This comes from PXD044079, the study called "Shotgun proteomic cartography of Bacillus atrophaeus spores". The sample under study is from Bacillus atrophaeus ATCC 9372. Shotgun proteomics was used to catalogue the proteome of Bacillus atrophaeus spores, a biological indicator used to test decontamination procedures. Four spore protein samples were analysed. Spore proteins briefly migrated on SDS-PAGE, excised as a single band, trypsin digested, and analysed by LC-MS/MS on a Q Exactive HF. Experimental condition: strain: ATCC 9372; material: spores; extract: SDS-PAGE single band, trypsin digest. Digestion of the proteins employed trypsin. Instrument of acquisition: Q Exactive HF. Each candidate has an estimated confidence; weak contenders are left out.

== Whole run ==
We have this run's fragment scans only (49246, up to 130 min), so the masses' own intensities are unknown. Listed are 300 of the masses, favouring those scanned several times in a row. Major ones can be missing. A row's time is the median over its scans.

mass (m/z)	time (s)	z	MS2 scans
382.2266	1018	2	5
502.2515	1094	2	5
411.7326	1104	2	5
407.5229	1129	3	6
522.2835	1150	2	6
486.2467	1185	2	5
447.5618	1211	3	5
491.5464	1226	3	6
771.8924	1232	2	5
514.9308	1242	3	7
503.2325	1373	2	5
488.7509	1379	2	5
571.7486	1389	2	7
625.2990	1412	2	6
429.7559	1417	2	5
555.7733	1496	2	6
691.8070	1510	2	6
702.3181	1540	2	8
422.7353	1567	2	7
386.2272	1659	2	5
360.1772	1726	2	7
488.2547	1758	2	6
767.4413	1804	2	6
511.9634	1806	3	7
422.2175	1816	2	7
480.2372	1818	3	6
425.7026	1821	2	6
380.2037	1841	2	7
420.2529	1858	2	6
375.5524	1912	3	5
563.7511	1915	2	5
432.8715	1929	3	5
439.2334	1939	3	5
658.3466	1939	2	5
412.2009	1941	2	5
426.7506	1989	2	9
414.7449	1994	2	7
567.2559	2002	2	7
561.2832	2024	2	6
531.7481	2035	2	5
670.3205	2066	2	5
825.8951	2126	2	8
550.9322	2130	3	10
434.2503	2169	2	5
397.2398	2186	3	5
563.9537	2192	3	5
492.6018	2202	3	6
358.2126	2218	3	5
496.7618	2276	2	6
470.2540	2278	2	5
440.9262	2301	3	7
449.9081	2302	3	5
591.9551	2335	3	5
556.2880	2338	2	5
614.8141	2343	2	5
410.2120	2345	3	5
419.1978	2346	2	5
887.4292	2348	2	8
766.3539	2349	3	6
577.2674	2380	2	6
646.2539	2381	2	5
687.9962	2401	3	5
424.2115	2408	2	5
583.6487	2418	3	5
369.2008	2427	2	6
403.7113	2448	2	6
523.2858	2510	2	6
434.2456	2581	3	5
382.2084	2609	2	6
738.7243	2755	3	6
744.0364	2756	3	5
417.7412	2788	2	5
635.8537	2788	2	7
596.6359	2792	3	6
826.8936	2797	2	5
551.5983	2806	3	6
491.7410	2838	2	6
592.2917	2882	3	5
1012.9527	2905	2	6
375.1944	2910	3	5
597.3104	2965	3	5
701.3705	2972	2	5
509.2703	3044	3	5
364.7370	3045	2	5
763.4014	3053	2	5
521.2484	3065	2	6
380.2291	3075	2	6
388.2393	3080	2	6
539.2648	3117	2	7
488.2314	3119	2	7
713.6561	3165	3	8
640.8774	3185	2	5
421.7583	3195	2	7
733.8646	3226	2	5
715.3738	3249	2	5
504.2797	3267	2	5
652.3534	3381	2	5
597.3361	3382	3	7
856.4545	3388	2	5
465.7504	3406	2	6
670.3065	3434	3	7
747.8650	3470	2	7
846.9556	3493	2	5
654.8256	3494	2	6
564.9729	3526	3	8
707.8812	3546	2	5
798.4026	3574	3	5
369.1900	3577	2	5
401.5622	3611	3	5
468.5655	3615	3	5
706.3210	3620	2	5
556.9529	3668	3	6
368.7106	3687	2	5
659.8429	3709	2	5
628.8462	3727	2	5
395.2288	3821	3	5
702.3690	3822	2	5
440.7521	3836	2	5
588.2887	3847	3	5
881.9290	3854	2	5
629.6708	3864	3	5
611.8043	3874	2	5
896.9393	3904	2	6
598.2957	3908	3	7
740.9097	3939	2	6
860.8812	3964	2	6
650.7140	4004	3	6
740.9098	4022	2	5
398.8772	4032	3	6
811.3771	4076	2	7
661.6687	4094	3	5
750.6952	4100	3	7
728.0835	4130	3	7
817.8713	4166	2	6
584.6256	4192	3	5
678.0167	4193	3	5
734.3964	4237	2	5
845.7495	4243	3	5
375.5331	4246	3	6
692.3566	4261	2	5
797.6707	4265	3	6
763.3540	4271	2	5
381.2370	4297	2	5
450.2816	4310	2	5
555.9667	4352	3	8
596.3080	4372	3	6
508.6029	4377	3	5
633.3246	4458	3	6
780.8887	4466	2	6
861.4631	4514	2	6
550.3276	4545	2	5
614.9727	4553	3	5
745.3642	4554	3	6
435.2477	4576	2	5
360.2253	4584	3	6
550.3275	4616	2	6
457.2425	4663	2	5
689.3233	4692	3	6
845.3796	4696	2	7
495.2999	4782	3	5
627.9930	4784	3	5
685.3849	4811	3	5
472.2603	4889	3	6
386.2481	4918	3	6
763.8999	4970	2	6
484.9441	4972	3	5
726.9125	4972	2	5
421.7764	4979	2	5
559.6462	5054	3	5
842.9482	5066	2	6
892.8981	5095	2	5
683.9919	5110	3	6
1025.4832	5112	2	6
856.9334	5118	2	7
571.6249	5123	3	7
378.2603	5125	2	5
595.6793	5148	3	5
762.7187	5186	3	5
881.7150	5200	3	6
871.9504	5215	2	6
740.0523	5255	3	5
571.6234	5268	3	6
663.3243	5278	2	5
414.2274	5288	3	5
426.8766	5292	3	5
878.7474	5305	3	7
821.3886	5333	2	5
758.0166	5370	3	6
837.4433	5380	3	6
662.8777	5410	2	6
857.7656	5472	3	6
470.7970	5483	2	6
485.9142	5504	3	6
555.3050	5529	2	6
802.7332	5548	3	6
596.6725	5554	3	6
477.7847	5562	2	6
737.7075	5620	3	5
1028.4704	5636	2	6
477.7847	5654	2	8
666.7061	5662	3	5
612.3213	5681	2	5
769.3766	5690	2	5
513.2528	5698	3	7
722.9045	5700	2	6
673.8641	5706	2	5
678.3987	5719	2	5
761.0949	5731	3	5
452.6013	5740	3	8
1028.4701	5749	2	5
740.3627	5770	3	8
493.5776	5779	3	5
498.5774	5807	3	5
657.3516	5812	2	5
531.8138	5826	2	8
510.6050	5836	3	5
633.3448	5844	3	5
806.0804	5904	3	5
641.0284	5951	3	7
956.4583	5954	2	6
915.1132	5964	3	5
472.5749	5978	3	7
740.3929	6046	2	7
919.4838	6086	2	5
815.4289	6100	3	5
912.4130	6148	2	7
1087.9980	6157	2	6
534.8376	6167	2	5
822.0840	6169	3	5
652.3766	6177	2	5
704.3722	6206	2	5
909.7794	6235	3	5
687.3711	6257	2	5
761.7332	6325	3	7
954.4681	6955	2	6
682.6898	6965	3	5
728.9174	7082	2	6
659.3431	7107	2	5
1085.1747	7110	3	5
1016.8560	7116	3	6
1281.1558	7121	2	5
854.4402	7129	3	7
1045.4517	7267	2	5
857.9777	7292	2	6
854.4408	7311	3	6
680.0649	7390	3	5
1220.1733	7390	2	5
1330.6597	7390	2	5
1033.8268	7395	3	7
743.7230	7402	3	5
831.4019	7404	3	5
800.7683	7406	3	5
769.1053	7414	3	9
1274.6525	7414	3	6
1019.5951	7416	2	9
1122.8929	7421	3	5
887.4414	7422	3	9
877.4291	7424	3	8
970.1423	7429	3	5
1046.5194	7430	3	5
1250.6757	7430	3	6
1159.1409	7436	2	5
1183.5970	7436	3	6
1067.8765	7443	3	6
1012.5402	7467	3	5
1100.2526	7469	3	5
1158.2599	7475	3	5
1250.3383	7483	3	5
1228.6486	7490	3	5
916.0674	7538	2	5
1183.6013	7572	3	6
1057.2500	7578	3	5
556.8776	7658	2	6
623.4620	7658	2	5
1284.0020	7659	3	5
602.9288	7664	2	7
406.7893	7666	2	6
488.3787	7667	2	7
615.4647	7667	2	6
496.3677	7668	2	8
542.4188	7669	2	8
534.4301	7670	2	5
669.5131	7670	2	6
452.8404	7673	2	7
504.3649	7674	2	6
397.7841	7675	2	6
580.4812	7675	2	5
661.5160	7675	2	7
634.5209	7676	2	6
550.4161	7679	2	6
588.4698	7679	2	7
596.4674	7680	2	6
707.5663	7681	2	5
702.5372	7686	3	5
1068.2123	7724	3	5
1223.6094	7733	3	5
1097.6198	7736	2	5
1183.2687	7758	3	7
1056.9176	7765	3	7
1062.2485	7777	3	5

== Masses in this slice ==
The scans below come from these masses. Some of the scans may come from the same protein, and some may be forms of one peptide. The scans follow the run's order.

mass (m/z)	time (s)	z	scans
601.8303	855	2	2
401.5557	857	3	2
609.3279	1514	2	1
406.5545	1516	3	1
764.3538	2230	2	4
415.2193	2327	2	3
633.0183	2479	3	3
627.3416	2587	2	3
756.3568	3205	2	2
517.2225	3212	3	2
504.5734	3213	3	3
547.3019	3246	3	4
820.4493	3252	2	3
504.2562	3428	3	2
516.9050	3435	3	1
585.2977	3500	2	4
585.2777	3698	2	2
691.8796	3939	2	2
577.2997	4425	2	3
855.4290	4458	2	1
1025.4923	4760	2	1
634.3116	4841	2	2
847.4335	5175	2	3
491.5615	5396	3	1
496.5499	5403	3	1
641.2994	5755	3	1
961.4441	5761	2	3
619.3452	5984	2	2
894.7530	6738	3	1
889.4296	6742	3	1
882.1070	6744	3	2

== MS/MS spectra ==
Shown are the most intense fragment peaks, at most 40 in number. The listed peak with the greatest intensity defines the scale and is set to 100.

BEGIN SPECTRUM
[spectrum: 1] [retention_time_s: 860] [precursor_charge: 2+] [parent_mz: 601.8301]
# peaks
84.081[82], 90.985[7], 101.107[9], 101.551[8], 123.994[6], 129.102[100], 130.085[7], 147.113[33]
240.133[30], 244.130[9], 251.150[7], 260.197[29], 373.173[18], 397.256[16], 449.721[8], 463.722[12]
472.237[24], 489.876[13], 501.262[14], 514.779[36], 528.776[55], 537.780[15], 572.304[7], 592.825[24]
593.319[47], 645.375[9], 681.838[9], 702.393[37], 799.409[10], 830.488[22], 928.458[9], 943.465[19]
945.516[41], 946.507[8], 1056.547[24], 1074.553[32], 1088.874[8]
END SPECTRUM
Peptide matches:
* KEDKGFTHLK (0.99)
Peak annotations: Imm-K-NH3 = 84.081, a1 = 101.107, y1-H2O = 129.102, y1-NH3 = 130.085, y1 = 147.113, b2-H2O = 240.133, int DK = 244.130, int HL = 251.150, y2 = 260.197, b3 = 373.173, y3 = 397.256, b8-NH3++ = 463.722, b8++ = 472.237, b4 = 501.262, b9++ = 528.776, y9++ = 537.780, precursor-H2O++ = 592.825, precursor-NH3++ = 593.319, y5 = 645.375, y6 = 702.393, y7 = 830.488, b8 = 943.465, y8 = 945.516, b9 = 1056.547, y9 = 1074.553

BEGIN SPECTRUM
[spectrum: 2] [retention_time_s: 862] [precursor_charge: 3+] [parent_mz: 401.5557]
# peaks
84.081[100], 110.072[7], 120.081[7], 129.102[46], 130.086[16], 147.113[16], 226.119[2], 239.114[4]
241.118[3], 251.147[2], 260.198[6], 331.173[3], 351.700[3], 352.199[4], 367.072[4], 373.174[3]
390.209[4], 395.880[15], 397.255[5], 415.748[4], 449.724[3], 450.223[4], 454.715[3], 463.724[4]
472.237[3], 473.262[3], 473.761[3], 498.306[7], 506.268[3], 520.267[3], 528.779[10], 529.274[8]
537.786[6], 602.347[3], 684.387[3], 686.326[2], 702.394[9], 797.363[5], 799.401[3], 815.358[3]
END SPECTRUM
Same neutral mass as scan 1, at another charge and at about the same time. Recurring here: scan 1's b3, b8++, b9++, y1, y2, y3, y6 and y9++.
Peptide matches:
* KEDKGFTHLK (0.99)
Peak annotations: Imm-K-NH3 = 84.081, Imm-H = 110.072, Imm-F = 120.081, y1-H2O = 129.102, y1-NH3 = 130.086, y1 = 147.113, int TH = 239.114, b2-NH3 = 241.118, y2 = 260.198, y6++ = 351.700, int THL = 352.199, b3 = 373.174, precursor-NH3+++ = 395.880, y3 = 397.255, y7++ = 415.748, b8-NH3++ = 463.724, b8++ = 472.237, y8++ = 473.262, y8++ M+1 = 473.761, y4 = 498.306, b9-NH3++ = 520.267, b9++ = 528.779, y9-NH3++ = 529.274, y9++ = 537.786, y6-H2O = 684.387, y6 = 702.394

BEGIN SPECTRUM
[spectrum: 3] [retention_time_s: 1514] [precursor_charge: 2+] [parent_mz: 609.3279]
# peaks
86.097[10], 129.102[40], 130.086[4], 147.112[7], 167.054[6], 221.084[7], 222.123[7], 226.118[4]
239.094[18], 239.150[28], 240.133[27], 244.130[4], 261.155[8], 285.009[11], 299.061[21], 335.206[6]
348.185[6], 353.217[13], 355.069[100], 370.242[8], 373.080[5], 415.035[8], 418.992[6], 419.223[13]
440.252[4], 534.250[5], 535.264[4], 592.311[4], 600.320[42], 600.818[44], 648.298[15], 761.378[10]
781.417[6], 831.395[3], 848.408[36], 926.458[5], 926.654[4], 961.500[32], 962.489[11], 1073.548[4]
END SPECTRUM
Peptide matches:
* QKISLNDASNK (0.99)
Peak annotations: Imm-L/I = 86.097, y1-H2O = 129.102, y1-NH3 = 130.086, y1 = 147.112, b2-H2O = 239.150, b2-NH3 = 240.133, y2-NH3 = 244.130, y2 = 261.155, y3 = 348.185, b3-NH3 = 353.217, b3 = 370.242, y4 = 419.223, b4-NH3 = 440.252, y5 = 534.250, precursor-H2O++ = 600.320, precursor-NH3++ = 600.818, y6 = 648.298, y7 = 761.378, b7-H2O = 781.417, y8 = 848.408, y9 = 961.500

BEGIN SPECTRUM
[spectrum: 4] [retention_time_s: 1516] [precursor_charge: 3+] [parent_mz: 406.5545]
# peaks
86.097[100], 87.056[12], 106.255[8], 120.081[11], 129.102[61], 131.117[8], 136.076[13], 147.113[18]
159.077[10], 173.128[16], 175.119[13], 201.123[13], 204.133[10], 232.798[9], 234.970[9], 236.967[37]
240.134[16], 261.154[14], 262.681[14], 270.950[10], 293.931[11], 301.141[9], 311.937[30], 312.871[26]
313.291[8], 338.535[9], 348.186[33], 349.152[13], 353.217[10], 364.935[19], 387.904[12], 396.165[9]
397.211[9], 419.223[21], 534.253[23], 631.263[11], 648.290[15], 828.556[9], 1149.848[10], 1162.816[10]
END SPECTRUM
Same neutral mass as scan 3, in a different charge state and at about the same time. Shared peaks include that scan's y1, y2, y3, y4, y5 and y6.
Peptide matches:
* QKISLNDASNK (0.99)
Peak annotations: Imm-L/I = 86.097, Imm-N = 87.056, y1-H2O = 129.102, y1 = 147.113, b2-NH3 = 240.134, y2 = 261.154, y3 = 348.186, b3-NH3 = 353.217, y4 = 419.223, y5 = 534.253, y6-NH3 = 631.263, y6 = 648.290

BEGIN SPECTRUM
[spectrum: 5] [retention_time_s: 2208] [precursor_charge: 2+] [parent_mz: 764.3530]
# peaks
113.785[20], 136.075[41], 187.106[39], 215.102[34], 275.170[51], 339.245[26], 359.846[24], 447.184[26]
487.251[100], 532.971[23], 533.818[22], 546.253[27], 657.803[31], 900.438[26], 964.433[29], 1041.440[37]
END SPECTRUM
Peptide matches:
* DVYSVSM(ox)KDPDQK (0.90)
Peak annotations: Imm-Y = 136.075, a2 = 187.106, b2 = 215.102, y2 = 275.170, b4-H2O = 447.184, y4 = 487.251, b5-H2O = 546.253, y8-CH4SO = 900.438, y8 = 964.433, b9 = 1041.440

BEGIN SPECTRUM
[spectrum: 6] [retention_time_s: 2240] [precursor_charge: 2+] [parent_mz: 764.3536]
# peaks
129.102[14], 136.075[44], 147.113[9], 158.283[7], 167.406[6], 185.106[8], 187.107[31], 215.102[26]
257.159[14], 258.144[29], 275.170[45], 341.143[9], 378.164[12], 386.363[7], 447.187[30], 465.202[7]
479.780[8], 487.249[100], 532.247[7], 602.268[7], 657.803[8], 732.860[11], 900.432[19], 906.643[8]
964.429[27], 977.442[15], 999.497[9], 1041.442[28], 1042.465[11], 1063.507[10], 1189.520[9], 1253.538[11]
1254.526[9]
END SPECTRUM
Same precursor as scan 5. Recurring here: that scan's b2, b9, y2, y4 and y8.
Peptide matches:
* DVYSVSM(ox)KDPDQK (0.99)
Peak annotations: y1-H2O = 129.102, Imm-Y = 136.075, y1 = 147.113, a2 = 187.107, b2 = 215.102, y2-H2O = 257.159, y2-NH3 = 258.144, y2 = 275.170, int PDQ = 341.143, b3 = 378.164, b4-H2O = 447.187, b4 = 465.202, y4 = 487.249, y5 = 602.268, y8 = 964.429, b9 = 1041.442, y9 = 1063.507, b11 = 1253.538

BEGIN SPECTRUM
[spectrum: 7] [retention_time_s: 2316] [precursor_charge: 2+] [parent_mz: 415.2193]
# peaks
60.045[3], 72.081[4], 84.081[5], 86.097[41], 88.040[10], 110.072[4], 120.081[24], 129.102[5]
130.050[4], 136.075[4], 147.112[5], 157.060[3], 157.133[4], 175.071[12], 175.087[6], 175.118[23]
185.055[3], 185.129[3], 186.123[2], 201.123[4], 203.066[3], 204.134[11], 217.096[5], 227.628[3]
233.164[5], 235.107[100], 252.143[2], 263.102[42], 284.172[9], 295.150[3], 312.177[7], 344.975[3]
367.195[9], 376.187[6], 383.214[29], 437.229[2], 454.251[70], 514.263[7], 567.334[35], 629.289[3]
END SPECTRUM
Peptide matches:
* DFLAAHR (0.99)
Peak annotations: Imm-L/I = 86.097, a1 = 88.040, Imm-H = 110.072, Imm-F = 120.081, int LA-CO = 157.133, y1 = 175.118, int LA = 185.129, y4++ = 227.628, a2 = 235.107, b2 = 263.102, y5++ = 284.172, y2-NH3 = 295.150, y2 = 312.177, b3 = 376.187, y3 = 383.214, y4-NH3 = 437.229, y4 = 454.251, y5 = 567.334

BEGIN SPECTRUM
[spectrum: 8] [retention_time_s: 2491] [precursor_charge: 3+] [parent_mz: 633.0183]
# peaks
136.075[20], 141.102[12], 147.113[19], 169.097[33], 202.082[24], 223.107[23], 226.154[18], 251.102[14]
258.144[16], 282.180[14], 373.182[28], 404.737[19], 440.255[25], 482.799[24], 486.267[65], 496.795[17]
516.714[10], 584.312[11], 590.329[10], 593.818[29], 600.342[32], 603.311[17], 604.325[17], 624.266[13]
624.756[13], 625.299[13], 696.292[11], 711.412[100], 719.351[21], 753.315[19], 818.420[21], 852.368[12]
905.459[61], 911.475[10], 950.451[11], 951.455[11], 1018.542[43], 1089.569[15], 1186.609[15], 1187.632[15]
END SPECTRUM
Peptide matches:
* TRDIPKPALSVDEAKEK (0.99)
Peak annotations: int PA-CO = 141.102, y1 = 147.113, int PA = 169.097, int PK = 226.154, y2-H2O = 258.144, int PAL = 282.180, b3 = 373.182, b7++ = 404.737, b8++ = 440.255, b4 = 486.267, b9++ = 496.795, y11++ = 593.818, y5 = 604.325, b6 = 711.412, y6 = 719.351, y7 = 818.420, y8 = 905.459, y9 = 1018.542, y10 = 1089.569, y11 = 1186.609

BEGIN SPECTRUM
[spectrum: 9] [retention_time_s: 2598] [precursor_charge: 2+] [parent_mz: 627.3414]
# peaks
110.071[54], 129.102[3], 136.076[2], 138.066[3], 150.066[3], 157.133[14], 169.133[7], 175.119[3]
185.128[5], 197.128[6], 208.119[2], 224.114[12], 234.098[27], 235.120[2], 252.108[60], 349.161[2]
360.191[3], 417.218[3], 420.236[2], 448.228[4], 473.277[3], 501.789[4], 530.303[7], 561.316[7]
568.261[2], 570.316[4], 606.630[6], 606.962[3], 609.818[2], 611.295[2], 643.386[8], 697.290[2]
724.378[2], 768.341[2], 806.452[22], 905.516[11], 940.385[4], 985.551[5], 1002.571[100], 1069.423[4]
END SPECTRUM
Peptide matches:
* GGHPVYLIQNR (0.99)
Peak annotations: Imm-H = 110.071, Imm-Y = 136.076, int PV-CO = 169.133, y1 = 175.119, int PV = 197.128, a3 = 224.114, b3-H2O = 234.098, int HP = 235.120, b3 = 252.108, b4 = 349.161, int PVY = 360.191, y3 = 417.218, a5 = 420.236, b5 = 448.228, int PVYL = 473.277, y8++ = 501.789, y4 = 530.303, y9++ = 570.316, b6 = 611.295, y5 = 643.386, b7 = 724.378, y6 = 806.452, y7 = 905.516, y8-NH3 = 985.551, y8 = 1002.571
Probable co-eluting peptide: ALEGDAEYEEK/2 at m/z 627.28, with b2 = 185.128, y4 = 568.261, y6 = 768.341, y8 = 940.385, y9 = 1069.423

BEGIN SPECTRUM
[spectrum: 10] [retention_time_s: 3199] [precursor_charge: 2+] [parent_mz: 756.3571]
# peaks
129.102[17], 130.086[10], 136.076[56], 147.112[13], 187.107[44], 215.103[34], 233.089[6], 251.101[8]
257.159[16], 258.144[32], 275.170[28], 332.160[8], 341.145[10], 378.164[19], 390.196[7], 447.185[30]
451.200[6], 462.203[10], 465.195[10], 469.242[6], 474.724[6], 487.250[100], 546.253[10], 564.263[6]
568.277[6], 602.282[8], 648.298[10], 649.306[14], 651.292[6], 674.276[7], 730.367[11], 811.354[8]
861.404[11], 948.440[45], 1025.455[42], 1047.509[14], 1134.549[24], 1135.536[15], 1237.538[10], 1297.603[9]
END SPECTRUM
Against scan 5, the neutral mass is about 15.99 Da lighter. Shared peaks include scan 5's b2, y2 and y4. Shifted by that mass: that scan's b9 to 1025.455, y8 to 948.440.
Peptide matches:
* DVYSVSMKDPDQK (0.99)
Peak annotations: y1-H2O = 129.102, y1-NH3 = 130.086, Imm-Y = 136.076, y1 = 147.112, a2 = 187.107, b2 = 215.103, int YS-H2O = 233.089, int YS = 251.101, y2-H2O = 257.159, y2-NH3 = 258.144, y2 = 275.170, int PDQ = 341.145, b3 = 378.164, y3 = 390.196, b4-H2O = 447.185, int SMKD = 462.203, b4 = 465.195, y4-H2O = 469.242, y8++ = 474.724, y4 = 487.250, b5-H2O = 546.253, b5 = 564.263, y5 = 602.282, y11++ = 649.306, b6 = 651.292, y6 = 730.367, y7 = 861.404, y8 = 948.440, b9 = 1025.455, y9 = 1047.509, y10 = 1134.549, b11 = 1237.538, y11 = 1297.603

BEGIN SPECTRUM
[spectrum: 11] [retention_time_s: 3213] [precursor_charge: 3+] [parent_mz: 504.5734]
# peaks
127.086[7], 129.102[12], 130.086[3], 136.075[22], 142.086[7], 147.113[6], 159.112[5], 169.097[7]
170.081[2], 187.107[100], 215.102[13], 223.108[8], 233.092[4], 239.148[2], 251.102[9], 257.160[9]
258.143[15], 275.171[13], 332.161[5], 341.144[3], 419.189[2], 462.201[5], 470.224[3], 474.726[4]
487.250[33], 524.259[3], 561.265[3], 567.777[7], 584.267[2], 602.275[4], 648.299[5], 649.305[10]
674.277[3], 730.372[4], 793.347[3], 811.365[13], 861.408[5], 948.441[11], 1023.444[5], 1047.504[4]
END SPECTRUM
Same neutral mass as scan 10, at another charge and at about the same time. The peaks in common include scan 10's y4, y5, y6, y7, y8, y8++, y9 and y11++.
Peptide matches:
* DVYSVSMKDPDQK (0.99)
Peak annotations: y1-H2O = 129.102, y1-NH3 = 130.086, Imm-Y = 136.075, y1 = 147.113, a2 = 187.107, b2 = 215.102, int YS-CO = 223.108, int YS-H2O = 233.092, int YS = 251.102, y2-H2O = 257.160, y2-NH3 = 258.143, y2 = 275.171, int PDQ = 341.144, int SMKD = 462.201, y4-NH3 = 470.224, y8++ = 474.726, y4 = 487.250, y9++ = 524.259, y10++ = 567.777, y5-H2O = 584.267, y5 = 602.275, y11++ = 649.305, y6 = 730.372, y7 = 861.408, y8 = 948.441, y9 = 1047.504

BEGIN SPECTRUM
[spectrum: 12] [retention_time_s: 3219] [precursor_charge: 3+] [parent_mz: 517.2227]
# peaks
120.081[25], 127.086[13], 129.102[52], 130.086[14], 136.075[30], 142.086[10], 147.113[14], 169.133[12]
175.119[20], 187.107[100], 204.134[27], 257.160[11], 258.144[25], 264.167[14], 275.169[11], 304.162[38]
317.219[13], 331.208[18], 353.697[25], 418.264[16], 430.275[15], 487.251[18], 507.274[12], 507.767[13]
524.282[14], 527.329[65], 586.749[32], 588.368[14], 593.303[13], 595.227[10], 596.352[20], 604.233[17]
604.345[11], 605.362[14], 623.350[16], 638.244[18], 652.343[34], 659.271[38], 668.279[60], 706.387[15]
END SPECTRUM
Peptide matches:
* DVYSVSMKDPDQK + a calcium ion in place of two protons (+37.947 Da) (site open) (0.40)
* none of these (0.60)
Peak annotations: y1-H2O = 129.102, y1-NH3 = 130.086, Imm-Y = 136.075, y1 = 147.113, a2 = 187.107, y2-H2O = 257.160, y2-NH3 = 258.144, y2 = 275.169, y4 = 487.251, y10++ = 586.749, b11++ = 638.244, y11-H2O++ = 659.271, y11++ = 668.279

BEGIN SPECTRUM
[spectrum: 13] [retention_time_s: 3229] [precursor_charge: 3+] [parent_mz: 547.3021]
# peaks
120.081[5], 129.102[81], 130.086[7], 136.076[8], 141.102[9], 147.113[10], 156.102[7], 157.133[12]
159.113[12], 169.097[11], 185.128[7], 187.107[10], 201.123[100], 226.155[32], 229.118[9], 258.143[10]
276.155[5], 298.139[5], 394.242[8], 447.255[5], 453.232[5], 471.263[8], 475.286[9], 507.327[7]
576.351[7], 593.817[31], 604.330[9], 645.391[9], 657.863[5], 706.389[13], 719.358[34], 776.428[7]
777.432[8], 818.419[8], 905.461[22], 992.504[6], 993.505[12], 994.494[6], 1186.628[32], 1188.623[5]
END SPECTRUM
Against scan 8, the neutral mass is about 257.15 Da lighter. Shared peaks include scan 8's y1, y5, y6, y7, y8, y11 and y11++. Moved by the same mass: that scan's b4 to 229.118 (b2 here).
Peptide matches:
* DIPKPALSVDEAKEK (0.99)
Peak annotations: y1-H2O = 129.102, y1-NH3 = 130.086, int PA-CO = 141.102, y1 = 147.113, int AL-CO = 157.133, int SV-CO = 159.113, int PA = 169.097, int AL = 185.128, int SV = 187.107, a2 = 201.123, int PK = 226.155, b2 = 229.118, y2-H2O = 258.143, y2 = 276.155, int PKPA = 394.242, y8++ = 453.232, y13+++ = 471.263, y4 = 475.286, int PKPAL = 507.327, y11++ = 593.817, y5 = 604.330, y12++ = 657.863, y13++ = 706.389, y6 = 719.358, y7 = 818.419, y8 = 905.461, y11 = 1186.628

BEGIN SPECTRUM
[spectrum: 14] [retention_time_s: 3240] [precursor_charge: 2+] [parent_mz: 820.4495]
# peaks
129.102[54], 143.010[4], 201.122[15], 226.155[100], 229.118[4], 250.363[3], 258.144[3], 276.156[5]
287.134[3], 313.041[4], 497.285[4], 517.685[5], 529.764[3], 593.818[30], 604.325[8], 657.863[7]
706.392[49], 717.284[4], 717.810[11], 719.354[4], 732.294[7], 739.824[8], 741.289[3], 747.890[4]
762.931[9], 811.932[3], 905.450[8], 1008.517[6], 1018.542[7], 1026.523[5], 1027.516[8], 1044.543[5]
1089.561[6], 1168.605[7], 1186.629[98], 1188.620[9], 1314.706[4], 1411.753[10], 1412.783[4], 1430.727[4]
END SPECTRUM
Same neutral mass as scan 13, in a different charge state and at about the same time. Shared peaks include scan 13's y2, y5, y6, y8, y11, y11++, y12++ and y13++.
Peptide matches:
* DIPKPALSVDEAKEK (0.99)
Peak annotations: y1-H2O = 129.102, a2 = 201.122, int PK = 226.155, b2 = 229.118, y2-H2O = 258.144, y2 = 276.156, y11++ = 593.818, y5 = 604.325, y12++ = 657.863, y13++ = 706.392, y6 = 719.354, y14++ = 762.931, precursor-NH3++ = 811.932, y8 = 905.450, y9 = 1018.542, y10 = 1089.561, y11-H2O = 1168.605, y11 = 1186.629, y12 = 1314.706, y13 = 1411.753

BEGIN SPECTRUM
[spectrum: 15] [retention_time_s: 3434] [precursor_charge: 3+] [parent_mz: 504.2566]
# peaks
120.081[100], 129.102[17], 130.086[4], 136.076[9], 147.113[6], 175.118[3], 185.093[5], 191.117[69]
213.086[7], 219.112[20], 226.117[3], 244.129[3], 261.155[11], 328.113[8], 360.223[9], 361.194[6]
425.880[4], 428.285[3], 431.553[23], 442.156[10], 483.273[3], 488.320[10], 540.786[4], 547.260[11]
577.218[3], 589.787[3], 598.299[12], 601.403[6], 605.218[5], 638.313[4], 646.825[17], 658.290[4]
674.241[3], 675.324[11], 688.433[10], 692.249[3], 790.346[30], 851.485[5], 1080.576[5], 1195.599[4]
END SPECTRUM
Peptide matches:
* FAPDDNYSIKVNK (0.99)
Peak annotations: Imm-F = 120.081, y1-H2O = 129.102, y1-NH3 = 130.086, Imm-Y = 136.076, y1 = 147.113, int PD-CO = 185.093, a2 = 191.117, int PD = 213.086, b2 = 219.112, y2-NH3 = 244.129, y2 = 261.155, int PDD = 328.113, y3 = 360.223, int SIKV = 428.285, y11+++ = 431.553, int PDDN = 442.156, y8++ = 483.273, y4 = 488.320, y9++ = 540.786, y10-NH3++ = 589.787, y10++ = 598.299, y5 = 601.403, int PDDNY = 605.218, y11-NH3++ = 638.313, y11++ = 646.825, y6 = 688.433, int PDDNYS = 692.249, y10 = 1195.599

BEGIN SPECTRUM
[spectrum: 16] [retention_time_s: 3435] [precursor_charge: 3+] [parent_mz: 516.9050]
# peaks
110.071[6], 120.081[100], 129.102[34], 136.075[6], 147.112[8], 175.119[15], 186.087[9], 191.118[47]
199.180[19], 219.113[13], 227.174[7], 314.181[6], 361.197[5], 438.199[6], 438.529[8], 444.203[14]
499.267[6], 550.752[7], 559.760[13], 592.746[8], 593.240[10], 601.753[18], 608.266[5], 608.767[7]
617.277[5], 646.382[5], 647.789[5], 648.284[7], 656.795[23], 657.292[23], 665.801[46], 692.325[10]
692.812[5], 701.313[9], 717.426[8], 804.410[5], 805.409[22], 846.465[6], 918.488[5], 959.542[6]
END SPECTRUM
Peptide matches:
* FAPDDNYSIKVNK + a calcium ion in place of two protons (+37.947 Da) (site open) (0.40)
* none of these (0.60)
Peak annotations: Imm-F = 120.081, y1-H2O = 129.102, Imm-Y = 136.075, y1 = 147.112, a2 = 191.118, b2 = 219.113, y11+++ = 444.203, y9-H2O++ = 550.752, y9++ = 559.760, y10-H2O++ = 608.266, y10-NH3++ = 608.767, y10++ = 617.277, y11-H2O++ = 656.795, y11-NH3++ = 657.292, y11++ = 665.801, y12-NH3++ = 692.812, y12++ = 701.313

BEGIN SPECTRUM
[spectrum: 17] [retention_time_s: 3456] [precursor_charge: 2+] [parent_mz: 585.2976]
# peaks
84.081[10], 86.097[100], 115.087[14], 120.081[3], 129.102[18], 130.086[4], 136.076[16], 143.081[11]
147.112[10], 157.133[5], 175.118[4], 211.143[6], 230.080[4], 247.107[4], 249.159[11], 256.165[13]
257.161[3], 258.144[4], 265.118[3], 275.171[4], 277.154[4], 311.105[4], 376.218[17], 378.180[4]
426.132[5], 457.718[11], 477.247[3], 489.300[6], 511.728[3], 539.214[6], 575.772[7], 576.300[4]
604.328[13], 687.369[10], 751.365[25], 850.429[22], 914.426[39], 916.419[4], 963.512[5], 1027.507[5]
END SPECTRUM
Peptide matches:
* AAIYM(ox)DITQK (0.99)
Peak annotations: Imm-K-NH3 = 84.081, Imm-L/I = 86.097, a2 = 115.087, y1-H2O = 129.102, y1-NH3 = 130.086, Imm-Y = 136.076, b2 = 143.081, y1 = 147.112, int IY-CO = 249.159, b3 = 256.165, y2-H2O = 257.161, y2-NH3 = 258.144, y2 = 275.171, int IY = 277.154, int YM(ox) = 311.105, y3 = 376.218, int YM(ox)D = 426.132, y7++ = 457.718, y4 = 489.300, int IYM(ox)D = 539.214, y5 = 604.328, y6-CH4SO = 687.369, y6 = 751.365, y7-CH4SO = 850.429, y7 = 914.426, y8-CH4SO = 963.512, y8 = 1027.507

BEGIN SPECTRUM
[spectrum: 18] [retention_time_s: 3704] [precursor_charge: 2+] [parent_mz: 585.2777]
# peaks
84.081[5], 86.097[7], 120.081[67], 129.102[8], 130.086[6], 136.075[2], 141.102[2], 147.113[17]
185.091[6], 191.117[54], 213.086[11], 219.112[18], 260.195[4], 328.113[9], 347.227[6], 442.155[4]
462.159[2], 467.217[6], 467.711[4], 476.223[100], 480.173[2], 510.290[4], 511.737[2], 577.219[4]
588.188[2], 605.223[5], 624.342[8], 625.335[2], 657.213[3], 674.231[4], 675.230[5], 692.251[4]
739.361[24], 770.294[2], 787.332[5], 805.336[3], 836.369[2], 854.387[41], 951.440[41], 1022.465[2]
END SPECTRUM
Against scan 15, this peptide measures about 341.21 Da lighter. Shared peaks include that scan's b2 and y1. Moved by the same mass, divided by the ion's charge: that scan's y5 to 260.195 (y2 here), y6 to 347.227 (y3 here), y10 to 854.387 (y7 here), y11++ to 476.223 (y8++ here).
Peptide matches:
* FAPDDNYSIK (0.99)
Peak annotations: Imm-K-NH3 = 84.081, Imm-L/I = 86.097, Imm-F = 120.081, y1-H2O = 129.102, y1-NH3 = 130.086, Imm-Y = 136.075, y1 = 147.113, int PD-CO = 185.091, a2 = 191.117, int PD = 213.086, b2 = 219.112, y2 = 260.195, int PDD = 328.113, y3 = 347.227, int PDDN = 442.155, y8-H2O++ = 467.217, y8-NH3++ = 467.711, y8++ = 476.223, int DNYS = 480.173, y4 = 510.290, y9++ = 511.737, int PDDNY = 605.223, int PDDNYS = 692.251, y6 = 739.361, y7-H2O = 836.369, y7 = 854.387, y8 = 951.440, y9 = 1022.465

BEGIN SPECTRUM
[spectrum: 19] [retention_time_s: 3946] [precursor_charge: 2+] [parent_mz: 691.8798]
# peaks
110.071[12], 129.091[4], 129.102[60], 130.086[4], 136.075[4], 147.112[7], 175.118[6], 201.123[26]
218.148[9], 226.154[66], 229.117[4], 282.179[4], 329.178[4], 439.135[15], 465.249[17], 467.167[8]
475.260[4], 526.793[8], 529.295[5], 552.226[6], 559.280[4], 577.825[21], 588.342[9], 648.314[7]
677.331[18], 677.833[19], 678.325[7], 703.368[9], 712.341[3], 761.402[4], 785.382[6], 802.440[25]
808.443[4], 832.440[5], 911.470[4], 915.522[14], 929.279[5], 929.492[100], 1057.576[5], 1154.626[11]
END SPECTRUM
Relative to scan 14, this peptide measures about 257.14 Da lighter. Shared peaks include scan 14's b2. Shifted by that mass, divided by the ion's charge: scan 14's y8 to 648.314 (y6 here), y9 to 761.402 (y7 here), y10 to 832.440 (y8 here), y11 to 929.492 (y9 here), y11++ to 465.249 (y9++ here).
Peptide matches:
* DIPKPALSVDEAK (0.99)
Peak annotations: y1-H2O = 129.102, y1-NH3 = 130.086, y1 = 147.112, a2 = 201.123, y2 = 218.148, int PK = 226.154, b2 = 229.117, int PAL = 282.179, y3-H2O = 329.178, y9++ = 465.249, y10++ = 529.295, y11++ = 577.825, y6 = 648.314, y7 = 761.402, y8 = 832.440, y9-H2O = 911.470, y9 = 929.492, y10 = 1057.576, y11 = 1154.626

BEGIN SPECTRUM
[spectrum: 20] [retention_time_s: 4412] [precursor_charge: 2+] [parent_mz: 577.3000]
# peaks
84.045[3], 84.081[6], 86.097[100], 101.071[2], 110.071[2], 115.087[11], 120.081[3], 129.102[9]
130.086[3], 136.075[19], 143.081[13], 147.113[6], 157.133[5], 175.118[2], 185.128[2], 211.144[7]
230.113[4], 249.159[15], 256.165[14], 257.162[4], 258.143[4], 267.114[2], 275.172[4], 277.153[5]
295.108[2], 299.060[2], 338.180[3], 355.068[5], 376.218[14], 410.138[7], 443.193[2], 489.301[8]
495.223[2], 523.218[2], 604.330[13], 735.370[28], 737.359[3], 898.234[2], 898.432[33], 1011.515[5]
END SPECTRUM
Against scan 17, the neutral mass is about 16.00 Da lighter. Recurring here: that scan's b2, b3, y1, y2, y3, y4 and y5. Shifted by that mass: scan 17's y6 to 735.370, y7 to 898.432, y8 to 1011.515.
Peptide matches:
* AAIYMDITQK (0.99)
Peak annotations: Imm-Q-NH3 = 84.045, Imm-K-NH3 = 84.081, Imm-L/I = 86.097, Imm-Q = 101.071, a2 = 115.087, y1-H2O = 129.102, y1-NH3 = 130.086, Imm-Y = 136.075, b2 = 143.081, y1 = 147.113, int AI-CO = 157.133, int AI = 185.128, int TQ = 230.113, int IY-CO = 249.159, b3 = 256.165, y2-H2O = 257.162, y2-NH3 = 258.143, int YM-CO = 267.114, y2 = 275.172, int IY = 277.153, int YM = 295.108, y3 = 376.218, int YMD = 410.138, y4 = 489.301, int IYMD = 523.218, y5 = 604.330, y6 = 735.370, y7 = 898.432, y8 = 1011.515

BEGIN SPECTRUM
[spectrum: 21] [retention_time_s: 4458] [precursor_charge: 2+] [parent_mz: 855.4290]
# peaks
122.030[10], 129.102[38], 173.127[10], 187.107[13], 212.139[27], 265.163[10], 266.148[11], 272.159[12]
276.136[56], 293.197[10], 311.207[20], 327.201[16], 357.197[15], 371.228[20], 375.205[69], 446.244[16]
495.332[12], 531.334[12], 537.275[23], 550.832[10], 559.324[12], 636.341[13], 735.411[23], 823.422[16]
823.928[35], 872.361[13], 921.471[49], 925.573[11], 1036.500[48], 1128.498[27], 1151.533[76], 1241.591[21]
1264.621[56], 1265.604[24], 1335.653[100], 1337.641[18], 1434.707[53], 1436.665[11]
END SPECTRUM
Peptide matches:
* M(ox)KVALDDGEVVGFSAR (0.99)
Peak annotations: b2-CH4SO = 212.139, b2 = 276.136, b3-CH4SO = 311.207, b3-H2O = 357.197, b3 = 375.205, b4 = 446.244, y5 = 537.275, b5 = 559.324, y6 = 636.341, y7 = 735.411, precursor-CH4SO++ = 823.422, y9 = 921.471, y10 = 1036.500, y11 = 1151.533, y12 = 1264.621, y13 = 1335.653, y14 = 1434.707

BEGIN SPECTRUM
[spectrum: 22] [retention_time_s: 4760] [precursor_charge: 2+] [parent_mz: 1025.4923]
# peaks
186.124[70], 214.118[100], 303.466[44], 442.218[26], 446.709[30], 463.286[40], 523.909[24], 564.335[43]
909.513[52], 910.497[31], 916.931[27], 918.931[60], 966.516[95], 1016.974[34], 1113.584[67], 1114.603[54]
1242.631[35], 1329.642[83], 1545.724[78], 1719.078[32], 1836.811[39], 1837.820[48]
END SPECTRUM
Peptide matches:
* NVGSFSESEFGPTFTSTKK (0.99)
Peak annotations: a2 = 186.124, b2 = 214.118, y4 = 463.286, y5 = 564.335, y8 = 909.513, y17++ = 918.931, y9 = 966.516, precursor-NH3++ = 1016.974, y10 = 1113.584, y11 = 1242.631, y12 = 1329.642, y14 = 1545.724

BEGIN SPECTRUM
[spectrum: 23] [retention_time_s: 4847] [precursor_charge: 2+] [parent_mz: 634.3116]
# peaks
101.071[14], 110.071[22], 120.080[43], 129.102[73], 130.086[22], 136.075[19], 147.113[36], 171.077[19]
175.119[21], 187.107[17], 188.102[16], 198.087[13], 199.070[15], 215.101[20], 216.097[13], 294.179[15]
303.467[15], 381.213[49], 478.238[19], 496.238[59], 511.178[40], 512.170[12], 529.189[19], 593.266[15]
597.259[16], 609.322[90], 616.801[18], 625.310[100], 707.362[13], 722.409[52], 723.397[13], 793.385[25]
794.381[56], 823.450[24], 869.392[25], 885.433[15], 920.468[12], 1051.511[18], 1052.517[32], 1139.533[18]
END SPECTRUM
Peptide matches:
* QSDNTIIN(deam)SFK (0.99)
Peak annotations: a1 = 101.071, Imm-F = 120.080, y1-H2O = 129.102, y1-NH3 = 130.086, y1 = 147.113, a2 = 188.102, b2-H2O = 198.087, b2-NH3 = 199.070, b2 = 216.097, y2 = 294.179, y3 = 381.213, y4 = 496.238, b5-NH3 = 529.189, y5 = 609.322, precursor-H2O++ = 625.310, y6 = 722.409, y7 = 823.450, b8-H2O = 869.392, y8-NH3 = 920.468, y9 = 1052.517

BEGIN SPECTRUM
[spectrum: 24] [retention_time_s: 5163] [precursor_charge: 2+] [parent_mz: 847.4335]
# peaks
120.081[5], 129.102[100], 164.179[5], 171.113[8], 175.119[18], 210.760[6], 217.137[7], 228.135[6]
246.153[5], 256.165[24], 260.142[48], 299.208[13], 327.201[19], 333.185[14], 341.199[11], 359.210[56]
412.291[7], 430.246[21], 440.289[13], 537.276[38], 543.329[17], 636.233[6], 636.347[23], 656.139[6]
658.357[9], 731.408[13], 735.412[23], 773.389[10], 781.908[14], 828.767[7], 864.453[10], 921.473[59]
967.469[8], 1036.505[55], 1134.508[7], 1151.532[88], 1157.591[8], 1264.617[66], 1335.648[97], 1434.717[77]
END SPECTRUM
Compared with scan 21, the neutral mass is about 15.99 Da lighter. Recurring here: scan 21's y6, y7, y9, y10, y11, y12, y13 and y14. Moved by the same mass: scan 21's b2 to 260.142, b3 to 359.210, b4 to 430.246, b5 to 543.329.
Peptide matches:
* MKVALDDGEVVGFSAR (0.99)
Peak annotations: Imm-F = 120.081, int VA = 171.113, y1 = 175.119, y2 = 246.153, int VVG = 256.165, b2 = 260.142, int KVA = 299.208, y3 = 333.185, b3-H2O = 341.199, b3 = 359.210, int KVAL = 412.291, b4 = 430.246, y5 = 537.276, b5 = 543.329, y6 = 636.347, b6 = 658.357, y7 = 735.412, b7 = 773.389, y15++ = 781.908, y8 = 864.453, y9 = 921.473, y10 = 1036.505, y11-NH3 = 1134.508, y11 = 1151.532, b11 = 1157.591, y12 = 1264.617, y13 = 1335.648, y14 = 1434.717

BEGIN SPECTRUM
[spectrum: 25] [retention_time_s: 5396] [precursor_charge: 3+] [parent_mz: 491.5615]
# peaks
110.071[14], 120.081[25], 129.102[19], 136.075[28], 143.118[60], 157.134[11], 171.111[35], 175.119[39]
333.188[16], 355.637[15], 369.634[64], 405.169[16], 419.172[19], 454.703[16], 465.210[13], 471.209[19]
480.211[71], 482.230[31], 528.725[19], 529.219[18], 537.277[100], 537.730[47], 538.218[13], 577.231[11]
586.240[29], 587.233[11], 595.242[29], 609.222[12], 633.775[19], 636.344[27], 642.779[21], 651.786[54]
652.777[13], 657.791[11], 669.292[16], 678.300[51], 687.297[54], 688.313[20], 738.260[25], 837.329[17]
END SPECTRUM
Against scan 24, the neutral mass is about 221.19 Da lighter. Recurring here: that scan's y1, y3, y5 and y6.
Peptide matches:
* VALDDGEVVGFSAR + a calcium ion in place of two protons (+37.947 Da) (site open) (0.90)
Peak annotations: Imm-F = 120.081, a2 = 143.118, b2 = 171.111, y1 = 175.119, y3 = 333.188, y9-H2O++ = 471.209, y9++ = 480.211, y10-H2O++ = 528.725, y10-NH3++ = 529.219, y5 = 537.277, y10++ = 537.730, y11-H2O++ = 586.240, y11++ = 595.242, y6 = 636.344, y12-H2O++ = 642.779, y12++ = 651.786, y13-H2O++ = 678.300, y13++ = 687.297, b7 = 738.260, b8 = 837.329

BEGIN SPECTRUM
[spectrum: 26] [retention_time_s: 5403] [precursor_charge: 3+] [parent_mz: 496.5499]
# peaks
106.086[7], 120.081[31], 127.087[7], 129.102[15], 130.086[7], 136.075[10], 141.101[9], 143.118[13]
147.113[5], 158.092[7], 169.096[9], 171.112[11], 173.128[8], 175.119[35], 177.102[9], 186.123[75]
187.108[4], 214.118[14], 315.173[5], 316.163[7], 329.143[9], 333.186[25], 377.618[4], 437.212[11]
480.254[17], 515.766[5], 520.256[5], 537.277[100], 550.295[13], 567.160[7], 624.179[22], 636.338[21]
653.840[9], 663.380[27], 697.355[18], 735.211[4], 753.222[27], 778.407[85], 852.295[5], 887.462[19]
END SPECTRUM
Relative to scan 25, the neutral mass is about 14.97 Da heavier. Recurring here: that scan's b2, y1, y3, y5 and y6. Shifted by that mass: that scan's b7 to 753.222, b8 to 852.295.
Peptide matches:
* VALDDGEVVGFSAR and an iron(III) ion in place of three protons (+52.911 Da), position not fixed by the fragments (0.90)
Peak annotations: Imm-F = 120.081, a2 = 143.118, y1-NH3 = 158.092, b2 = 171.112, y1 = 175.119, y3-H2O = 315.173, y3-NH3 = 316.163, y3 = 333.186, y4 = 480.254, y5-NH3 = 520.256, y5 = 537.277, b5 = 567.160, b6 = 624.179, y6 = 636.338, b7-H2O = 735.211, b7 = 753.222, b8 = 852.295

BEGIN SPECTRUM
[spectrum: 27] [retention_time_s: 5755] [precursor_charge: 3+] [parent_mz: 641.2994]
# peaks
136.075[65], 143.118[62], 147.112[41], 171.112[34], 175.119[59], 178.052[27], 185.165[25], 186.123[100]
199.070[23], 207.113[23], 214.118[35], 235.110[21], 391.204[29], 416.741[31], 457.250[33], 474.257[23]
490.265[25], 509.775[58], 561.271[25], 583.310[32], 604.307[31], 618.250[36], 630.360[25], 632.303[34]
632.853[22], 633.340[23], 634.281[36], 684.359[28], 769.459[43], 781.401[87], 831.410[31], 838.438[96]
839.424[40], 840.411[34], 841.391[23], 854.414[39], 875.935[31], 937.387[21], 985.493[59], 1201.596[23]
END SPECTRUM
Against scan 22, the neutral mass is about 128.09 Da lighter. The peaks in common include that scan's b2. Shifted by that mass: that scan's y8 to 781.401 (y7 here), y9 to 838.438 (y8 here), y10 to 985.493 (y9 here).
Peptide matches:
* NVGSFSESEFGPTFTSTK (0.90)
Peak annotations: y1 = 147.112, a2 = 186.123, b2 = 214.118, y7++ = 391.204, y5 = 583.310, y6 = 684.359, y7 = 781.401, y8 = 838.438, b9 = 937.387, y9 = 985.493, y11 = 1201.596

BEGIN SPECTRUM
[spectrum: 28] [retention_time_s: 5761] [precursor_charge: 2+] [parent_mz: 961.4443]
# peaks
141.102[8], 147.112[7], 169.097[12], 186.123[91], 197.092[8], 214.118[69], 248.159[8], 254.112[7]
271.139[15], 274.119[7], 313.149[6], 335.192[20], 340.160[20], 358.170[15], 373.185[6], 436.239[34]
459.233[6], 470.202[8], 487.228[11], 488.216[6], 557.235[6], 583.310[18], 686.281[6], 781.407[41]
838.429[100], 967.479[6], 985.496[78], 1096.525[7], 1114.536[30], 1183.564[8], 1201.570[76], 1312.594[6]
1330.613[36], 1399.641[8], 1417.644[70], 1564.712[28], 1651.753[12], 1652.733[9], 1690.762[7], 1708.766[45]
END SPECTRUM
Same neutral mass as scan 27, at another charge and at about the same time. Recurring here: scan 27's b2, y1, y5, y7, y8, y9 and y11.
Peptide matches:
* NVGSFSESEFGPTFTSTK (0.99)
Peak annotations: y1 = 147.112, a2 = 186.123, b2-NH3 = 197.092, b2 = 214.118, y2 = 248.159, b3-NH3 = 254.112, b3 = 271.139, y3 = 335.192, b4-H2O = 340.160, b4 = 358.170, y4 = 436.239, b5-H2O = 487.228, b5-NH3 = 488.216, y5 = 583.310, y7 = 781.407, y8 = 838.429, y9-H2O = 967.479, y9 = 985.496, y10-H2O = 1096.525, y10 = 1114.536, y11-H2O = 1183.564, y11 = 1201.570, y12-H2O = 1312.594, y12 = 1330.613, y13-H2O = 1399.641, y13 = 1417.644, y14 = 1564.712, y15 = 1651.753, y16-H2O = 1690.762, y16 = 1708.766

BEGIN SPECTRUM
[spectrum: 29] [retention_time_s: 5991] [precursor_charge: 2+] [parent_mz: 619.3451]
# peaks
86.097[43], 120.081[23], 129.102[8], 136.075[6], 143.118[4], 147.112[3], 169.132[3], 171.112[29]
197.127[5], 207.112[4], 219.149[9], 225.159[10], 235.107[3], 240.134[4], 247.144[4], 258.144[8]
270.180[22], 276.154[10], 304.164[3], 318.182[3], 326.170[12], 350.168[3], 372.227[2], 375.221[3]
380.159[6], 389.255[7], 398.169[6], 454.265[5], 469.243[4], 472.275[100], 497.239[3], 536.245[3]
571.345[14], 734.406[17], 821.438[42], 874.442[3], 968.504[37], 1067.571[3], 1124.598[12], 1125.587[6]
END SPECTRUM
Peptide matches:
* IGVFSYVPVEK (0.99)
Peak annotations: Imm-L/I = 86.097, Imm-F = 120.081, y1-H2O = 129.102, Imm-Y = 136.075, a2 = 143.118, y1 = 147.112, int VP-CO = 169.132, b2 = 171.112, int VP = 197.127, int FS-CO = 207.112, int VF-CO = 219.149, int FS = 235.107, int VF = 247.144, y2-H2O = 258.144, b3 = 270.180, y2 = 276.154, int GVF = 304.164, int PVE = 326.170, int SYV = 350.168, y3 = 375.221, int FSY-H2O = 380.159, int FSY = 398.169, y4-H2O = 454.265, y4 = 472.275, int VFSY = 497.239, y5 = 571.345, y6 = 734.406, y7 = 821.438, y8 = 968.504, y9 = 1067.571, y10 = 1124.598

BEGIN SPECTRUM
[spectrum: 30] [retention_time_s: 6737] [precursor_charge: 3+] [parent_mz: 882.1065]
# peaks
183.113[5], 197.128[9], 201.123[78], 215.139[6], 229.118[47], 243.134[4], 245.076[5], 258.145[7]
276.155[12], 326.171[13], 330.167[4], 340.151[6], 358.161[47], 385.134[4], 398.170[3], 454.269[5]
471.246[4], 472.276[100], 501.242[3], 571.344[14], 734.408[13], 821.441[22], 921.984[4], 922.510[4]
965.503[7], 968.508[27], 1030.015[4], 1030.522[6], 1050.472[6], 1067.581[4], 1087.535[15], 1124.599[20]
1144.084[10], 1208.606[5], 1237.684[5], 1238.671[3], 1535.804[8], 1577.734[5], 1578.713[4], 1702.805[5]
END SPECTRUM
Against scan 29, the neutral mass is about 1406.62 Da heavier. The peaks in common include scan 29's y2, y4, y5, y6, y7, y8, y9 and y10. Moved by the same mass: that scan's b2 to 1577.734 (b14 here).
Peptide matches:
* DLEIDESAQYDKIGVFSYVPVEK (0.99)
Peak annotations: int VP = 197.128, a2 = 201.123, int LE-CO = 215.139, b2 = 229.118, int LE = 243.134, int DE = 245.076, y2-H2O = 258.145, y2 = 276.155, int PVE = 326.171, a3 = 330.167, b3-H2O = 340.151, b3 = 358.161, int FSY = 398.170, y4-H2O = 454.269, b4 = 471.246, y4 = 472.276, y5 = 571.344, y6 = 734.408, y7 = 821.441, y16++ = 921.984, y17++ = 965.503, y8 = 968.508, y18++ = 1030.015, y18++ M+1 = 1030.522, y9 = 1067.581, y19++ = 1087.535, y10 = 1124.599, y20++ = 1144.084, y21++ = 1208.606, y11 = 1237.684, b14 = 1577.734

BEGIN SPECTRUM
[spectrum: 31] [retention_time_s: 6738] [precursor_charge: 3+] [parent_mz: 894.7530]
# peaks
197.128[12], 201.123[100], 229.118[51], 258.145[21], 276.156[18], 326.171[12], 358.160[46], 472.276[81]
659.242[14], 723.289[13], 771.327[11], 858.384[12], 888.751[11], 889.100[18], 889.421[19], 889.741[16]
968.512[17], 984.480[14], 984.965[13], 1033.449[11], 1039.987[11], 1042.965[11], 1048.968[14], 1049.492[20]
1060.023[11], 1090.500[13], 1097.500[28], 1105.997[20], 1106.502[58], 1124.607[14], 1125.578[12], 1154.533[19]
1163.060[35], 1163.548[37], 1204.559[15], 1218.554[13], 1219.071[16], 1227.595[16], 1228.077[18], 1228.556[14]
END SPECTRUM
Peptide matches:
* DLEIDESAQYDKIGVFSYVPVEK with a calcium ion in place of two protons (+37.947 Da) (unlocalised) (0.40)
* none of these (0.60)
Peak annotations: int VP = 197.128, a2 = 201.123, b2 = 229.118, y2-H2O = 258.145, y2 = 276.156, int PVE = 326.171, b3 = 358.160, y4 = 472.276, b12++ = 723.289, b13-NH3++ = 771.327, precursor-H2O+++ = 888.751, y8 = 968.512, b19-NH3++ = 1097.500, b19++ = 1105.997, y19++ = 1106.502, y10 = 1124.607, b20++ = 1154.533, y20++ = 1163.060, y21-H2O++ = 1218.554, y21-NH3++ = 1219.071, y21++ = 1227.595

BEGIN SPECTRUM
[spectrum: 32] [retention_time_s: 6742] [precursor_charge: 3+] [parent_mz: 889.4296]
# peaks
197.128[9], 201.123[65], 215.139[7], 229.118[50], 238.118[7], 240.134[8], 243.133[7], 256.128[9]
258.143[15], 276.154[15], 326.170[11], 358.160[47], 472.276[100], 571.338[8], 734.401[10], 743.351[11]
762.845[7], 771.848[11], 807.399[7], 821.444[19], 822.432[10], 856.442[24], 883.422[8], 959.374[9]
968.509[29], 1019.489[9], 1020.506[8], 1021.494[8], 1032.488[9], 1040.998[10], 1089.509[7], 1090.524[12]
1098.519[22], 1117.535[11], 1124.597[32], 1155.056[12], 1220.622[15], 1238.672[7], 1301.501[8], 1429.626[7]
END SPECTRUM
Compared with scan 30, this peptide measures about 21.97 Da heavier. The peaks in common include scan 30's b3, y2, y4, y5, y6, y7, y8 and y10. Shifted by that mass, divided by the ion's charge: that scan's y18++ to 1040.998, y19++ to 1098.519, y20++ to 1155.056.
Peptide matches:
* DLEIDESAQYDKIGVFSYVPVEK with a sodium ion in place of a proton (+21.982 Da); the site is not settled (0.90)
Peak annotations: int VP = 197.128, a2 = 201.123, int LE-CO = 215.139, b2 = 229.118, int LE = 243.133, y2-H2O = 258.143, y2 = 276.154, int PVE = 326.170, b3 = 358.160, y4 = 472.276, y5 = 571.338, y6 = 734.401, b13-H2O++ = 762.845, b13++ = 771.848, y7 = 821.444, precursor-H2O+++ = 883.422, y8 = 968.509, y18-NH3++ = 1032.488, y18++ = 1040.998, b19-NH3++ = 1089.509, y19++ = 1098.519, y10 = 1124.597, y20++ = 1155.056, b11 = 1301.501, b12 = 1429.626

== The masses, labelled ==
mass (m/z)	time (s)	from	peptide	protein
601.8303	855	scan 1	KEDKGFTHLK	Spore membrane component (A0ABM5LYI6)
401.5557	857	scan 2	KEDKGFTHLK	Spore membrane component (A0ABM5LYI6)
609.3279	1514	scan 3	QKISLNDASNK	Spore membrane component (A0ABM5LYI6)
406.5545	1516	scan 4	QKISLNDASNK	Spore membrane component (A0ABM5LYI6)
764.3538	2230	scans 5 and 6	DVYSVSM(ox)KDPDQK	Spore membrane component (A0ABM5LYI6)
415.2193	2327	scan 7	DFLAAHR	Spore membrane component (A0ABM5LYI6)
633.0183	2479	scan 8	TRDIPKPALSVDEAKEK	Spore membrane component (A0ABM5LYI6)
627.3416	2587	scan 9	GGHPVYLIQNR	Spore membrane component (A0ABM5LYI6)
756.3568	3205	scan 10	DVYSVSMKDPDQK	Spore membrane component (A0ABM5LYI6)
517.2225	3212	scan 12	DVYSVSMKDPDQK with a calcium ion in place of two protons (+37.947 Da); the site is not settled (only a guess)	Spore membrane component (A0ABM5LYI6), if the peptide is right
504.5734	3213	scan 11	DVYSVSMKDPDQK	Spore membrane component (A0ABM5LYI6)
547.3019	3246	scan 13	DIPKPALSVDEAKEK	Spore membrane component (A0ABM5LYI6)
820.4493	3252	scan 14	DIPKPALSVDEAKEK	Spore membrane component (A0ABM5LYI6)
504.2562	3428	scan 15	FAPDDNYSIKVNK	Spore membrane component (A0ABM5LYI6)
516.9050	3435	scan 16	FAPDDNYSIKVNK and a calcium ion in place of two protons (+37.947 Da), position not fixed by the fragments (only a guess)	Spore membrane component (A0ABM5LYI6), if the peptide is right
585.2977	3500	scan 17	AAIYM(ox)DITQK	Spore membrane component (A0ABM5LYI6)
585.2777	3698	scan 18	FAPDDNYSIK	Spore membrane component (A0ABM5LYI6)
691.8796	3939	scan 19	DIPKPALSVDEAK	Spore membrane component (A0ABM5LYI6)
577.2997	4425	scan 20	AAIYMDITQK	Spore membrane component (A0ABM5LYI6)
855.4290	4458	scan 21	M(ox)KVALDDGEVVGFSAR	Spore membrane component (A0ABM5LYI6)
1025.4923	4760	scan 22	NVGSFSESEFGPTFTSTKK	Spore membrane component (A0ABM5LYI6)
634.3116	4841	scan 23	QSDNTIIN(deam)SFK	Spore membrane component (A0ABM5LYI6)
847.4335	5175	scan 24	MKVALDDGEVVGFSAR	Spore membrane component (A0ABM5LYI6)
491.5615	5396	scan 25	VALDDGEVVGFSAR plus a calcium ion in place of two protons (+37.947 Da), site not determined	Spore membrane component (A0ABM5LYI6)
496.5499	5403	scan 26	VALDDGEVVGFSAR with an iron(III) ion in place of three protons (+52.911 Da); the site is not settled	Spore membrane component (A0ABM5LYI6)
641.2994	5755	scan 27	NVGSFSESEFGPTFTSTK	Spore membrane component (A0ABM5LYI6)
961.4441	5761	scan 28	NVGSFSESEFGPTFTSTK	Spore membrane component (A0ABM5LYI6)
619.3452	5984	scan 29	IGVFSYVPVEK	Spore membrane component (A0ABM5LYI6)
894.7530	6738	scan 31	DLEIDESAQYDKIGVFSYVPVEK plus a calcium ion in place of two protons (+37.947 Da), site not determined (only a guess)	Spore membrane component (A0ABM5LYI6), if the peptide is right
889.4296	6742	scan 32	DLEIDESAQYDKIGVFSYVPVEK + a sodium ion in place of a proton (+21.982 Da) (site open)	Spore membrane component (A0ABM5LYI6)
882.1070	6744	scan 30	DLEIDESAQYDKIGVFSYVPVEK	Spore membrane component (A0ABM5LYI6)

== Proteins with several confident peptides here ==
- Scans 1, 2, 3, 4, 5, 6, 7, 8, 9, 10, 11, 13, 14, 15, 17, 18, 19, 20, 21, 22, 23, 24, 25, 26, 27, 28, 29, 30 and 32: 18 peptides of Spore membrane component (BATR1942_09340, A0ABM5LYI6). These scans cover residues 173-183, 188-215, 231-243, 251-284, 289-299, 313-335 and 346-385 of its 449 residues. Scans 12, 16 and 31 may belong here too.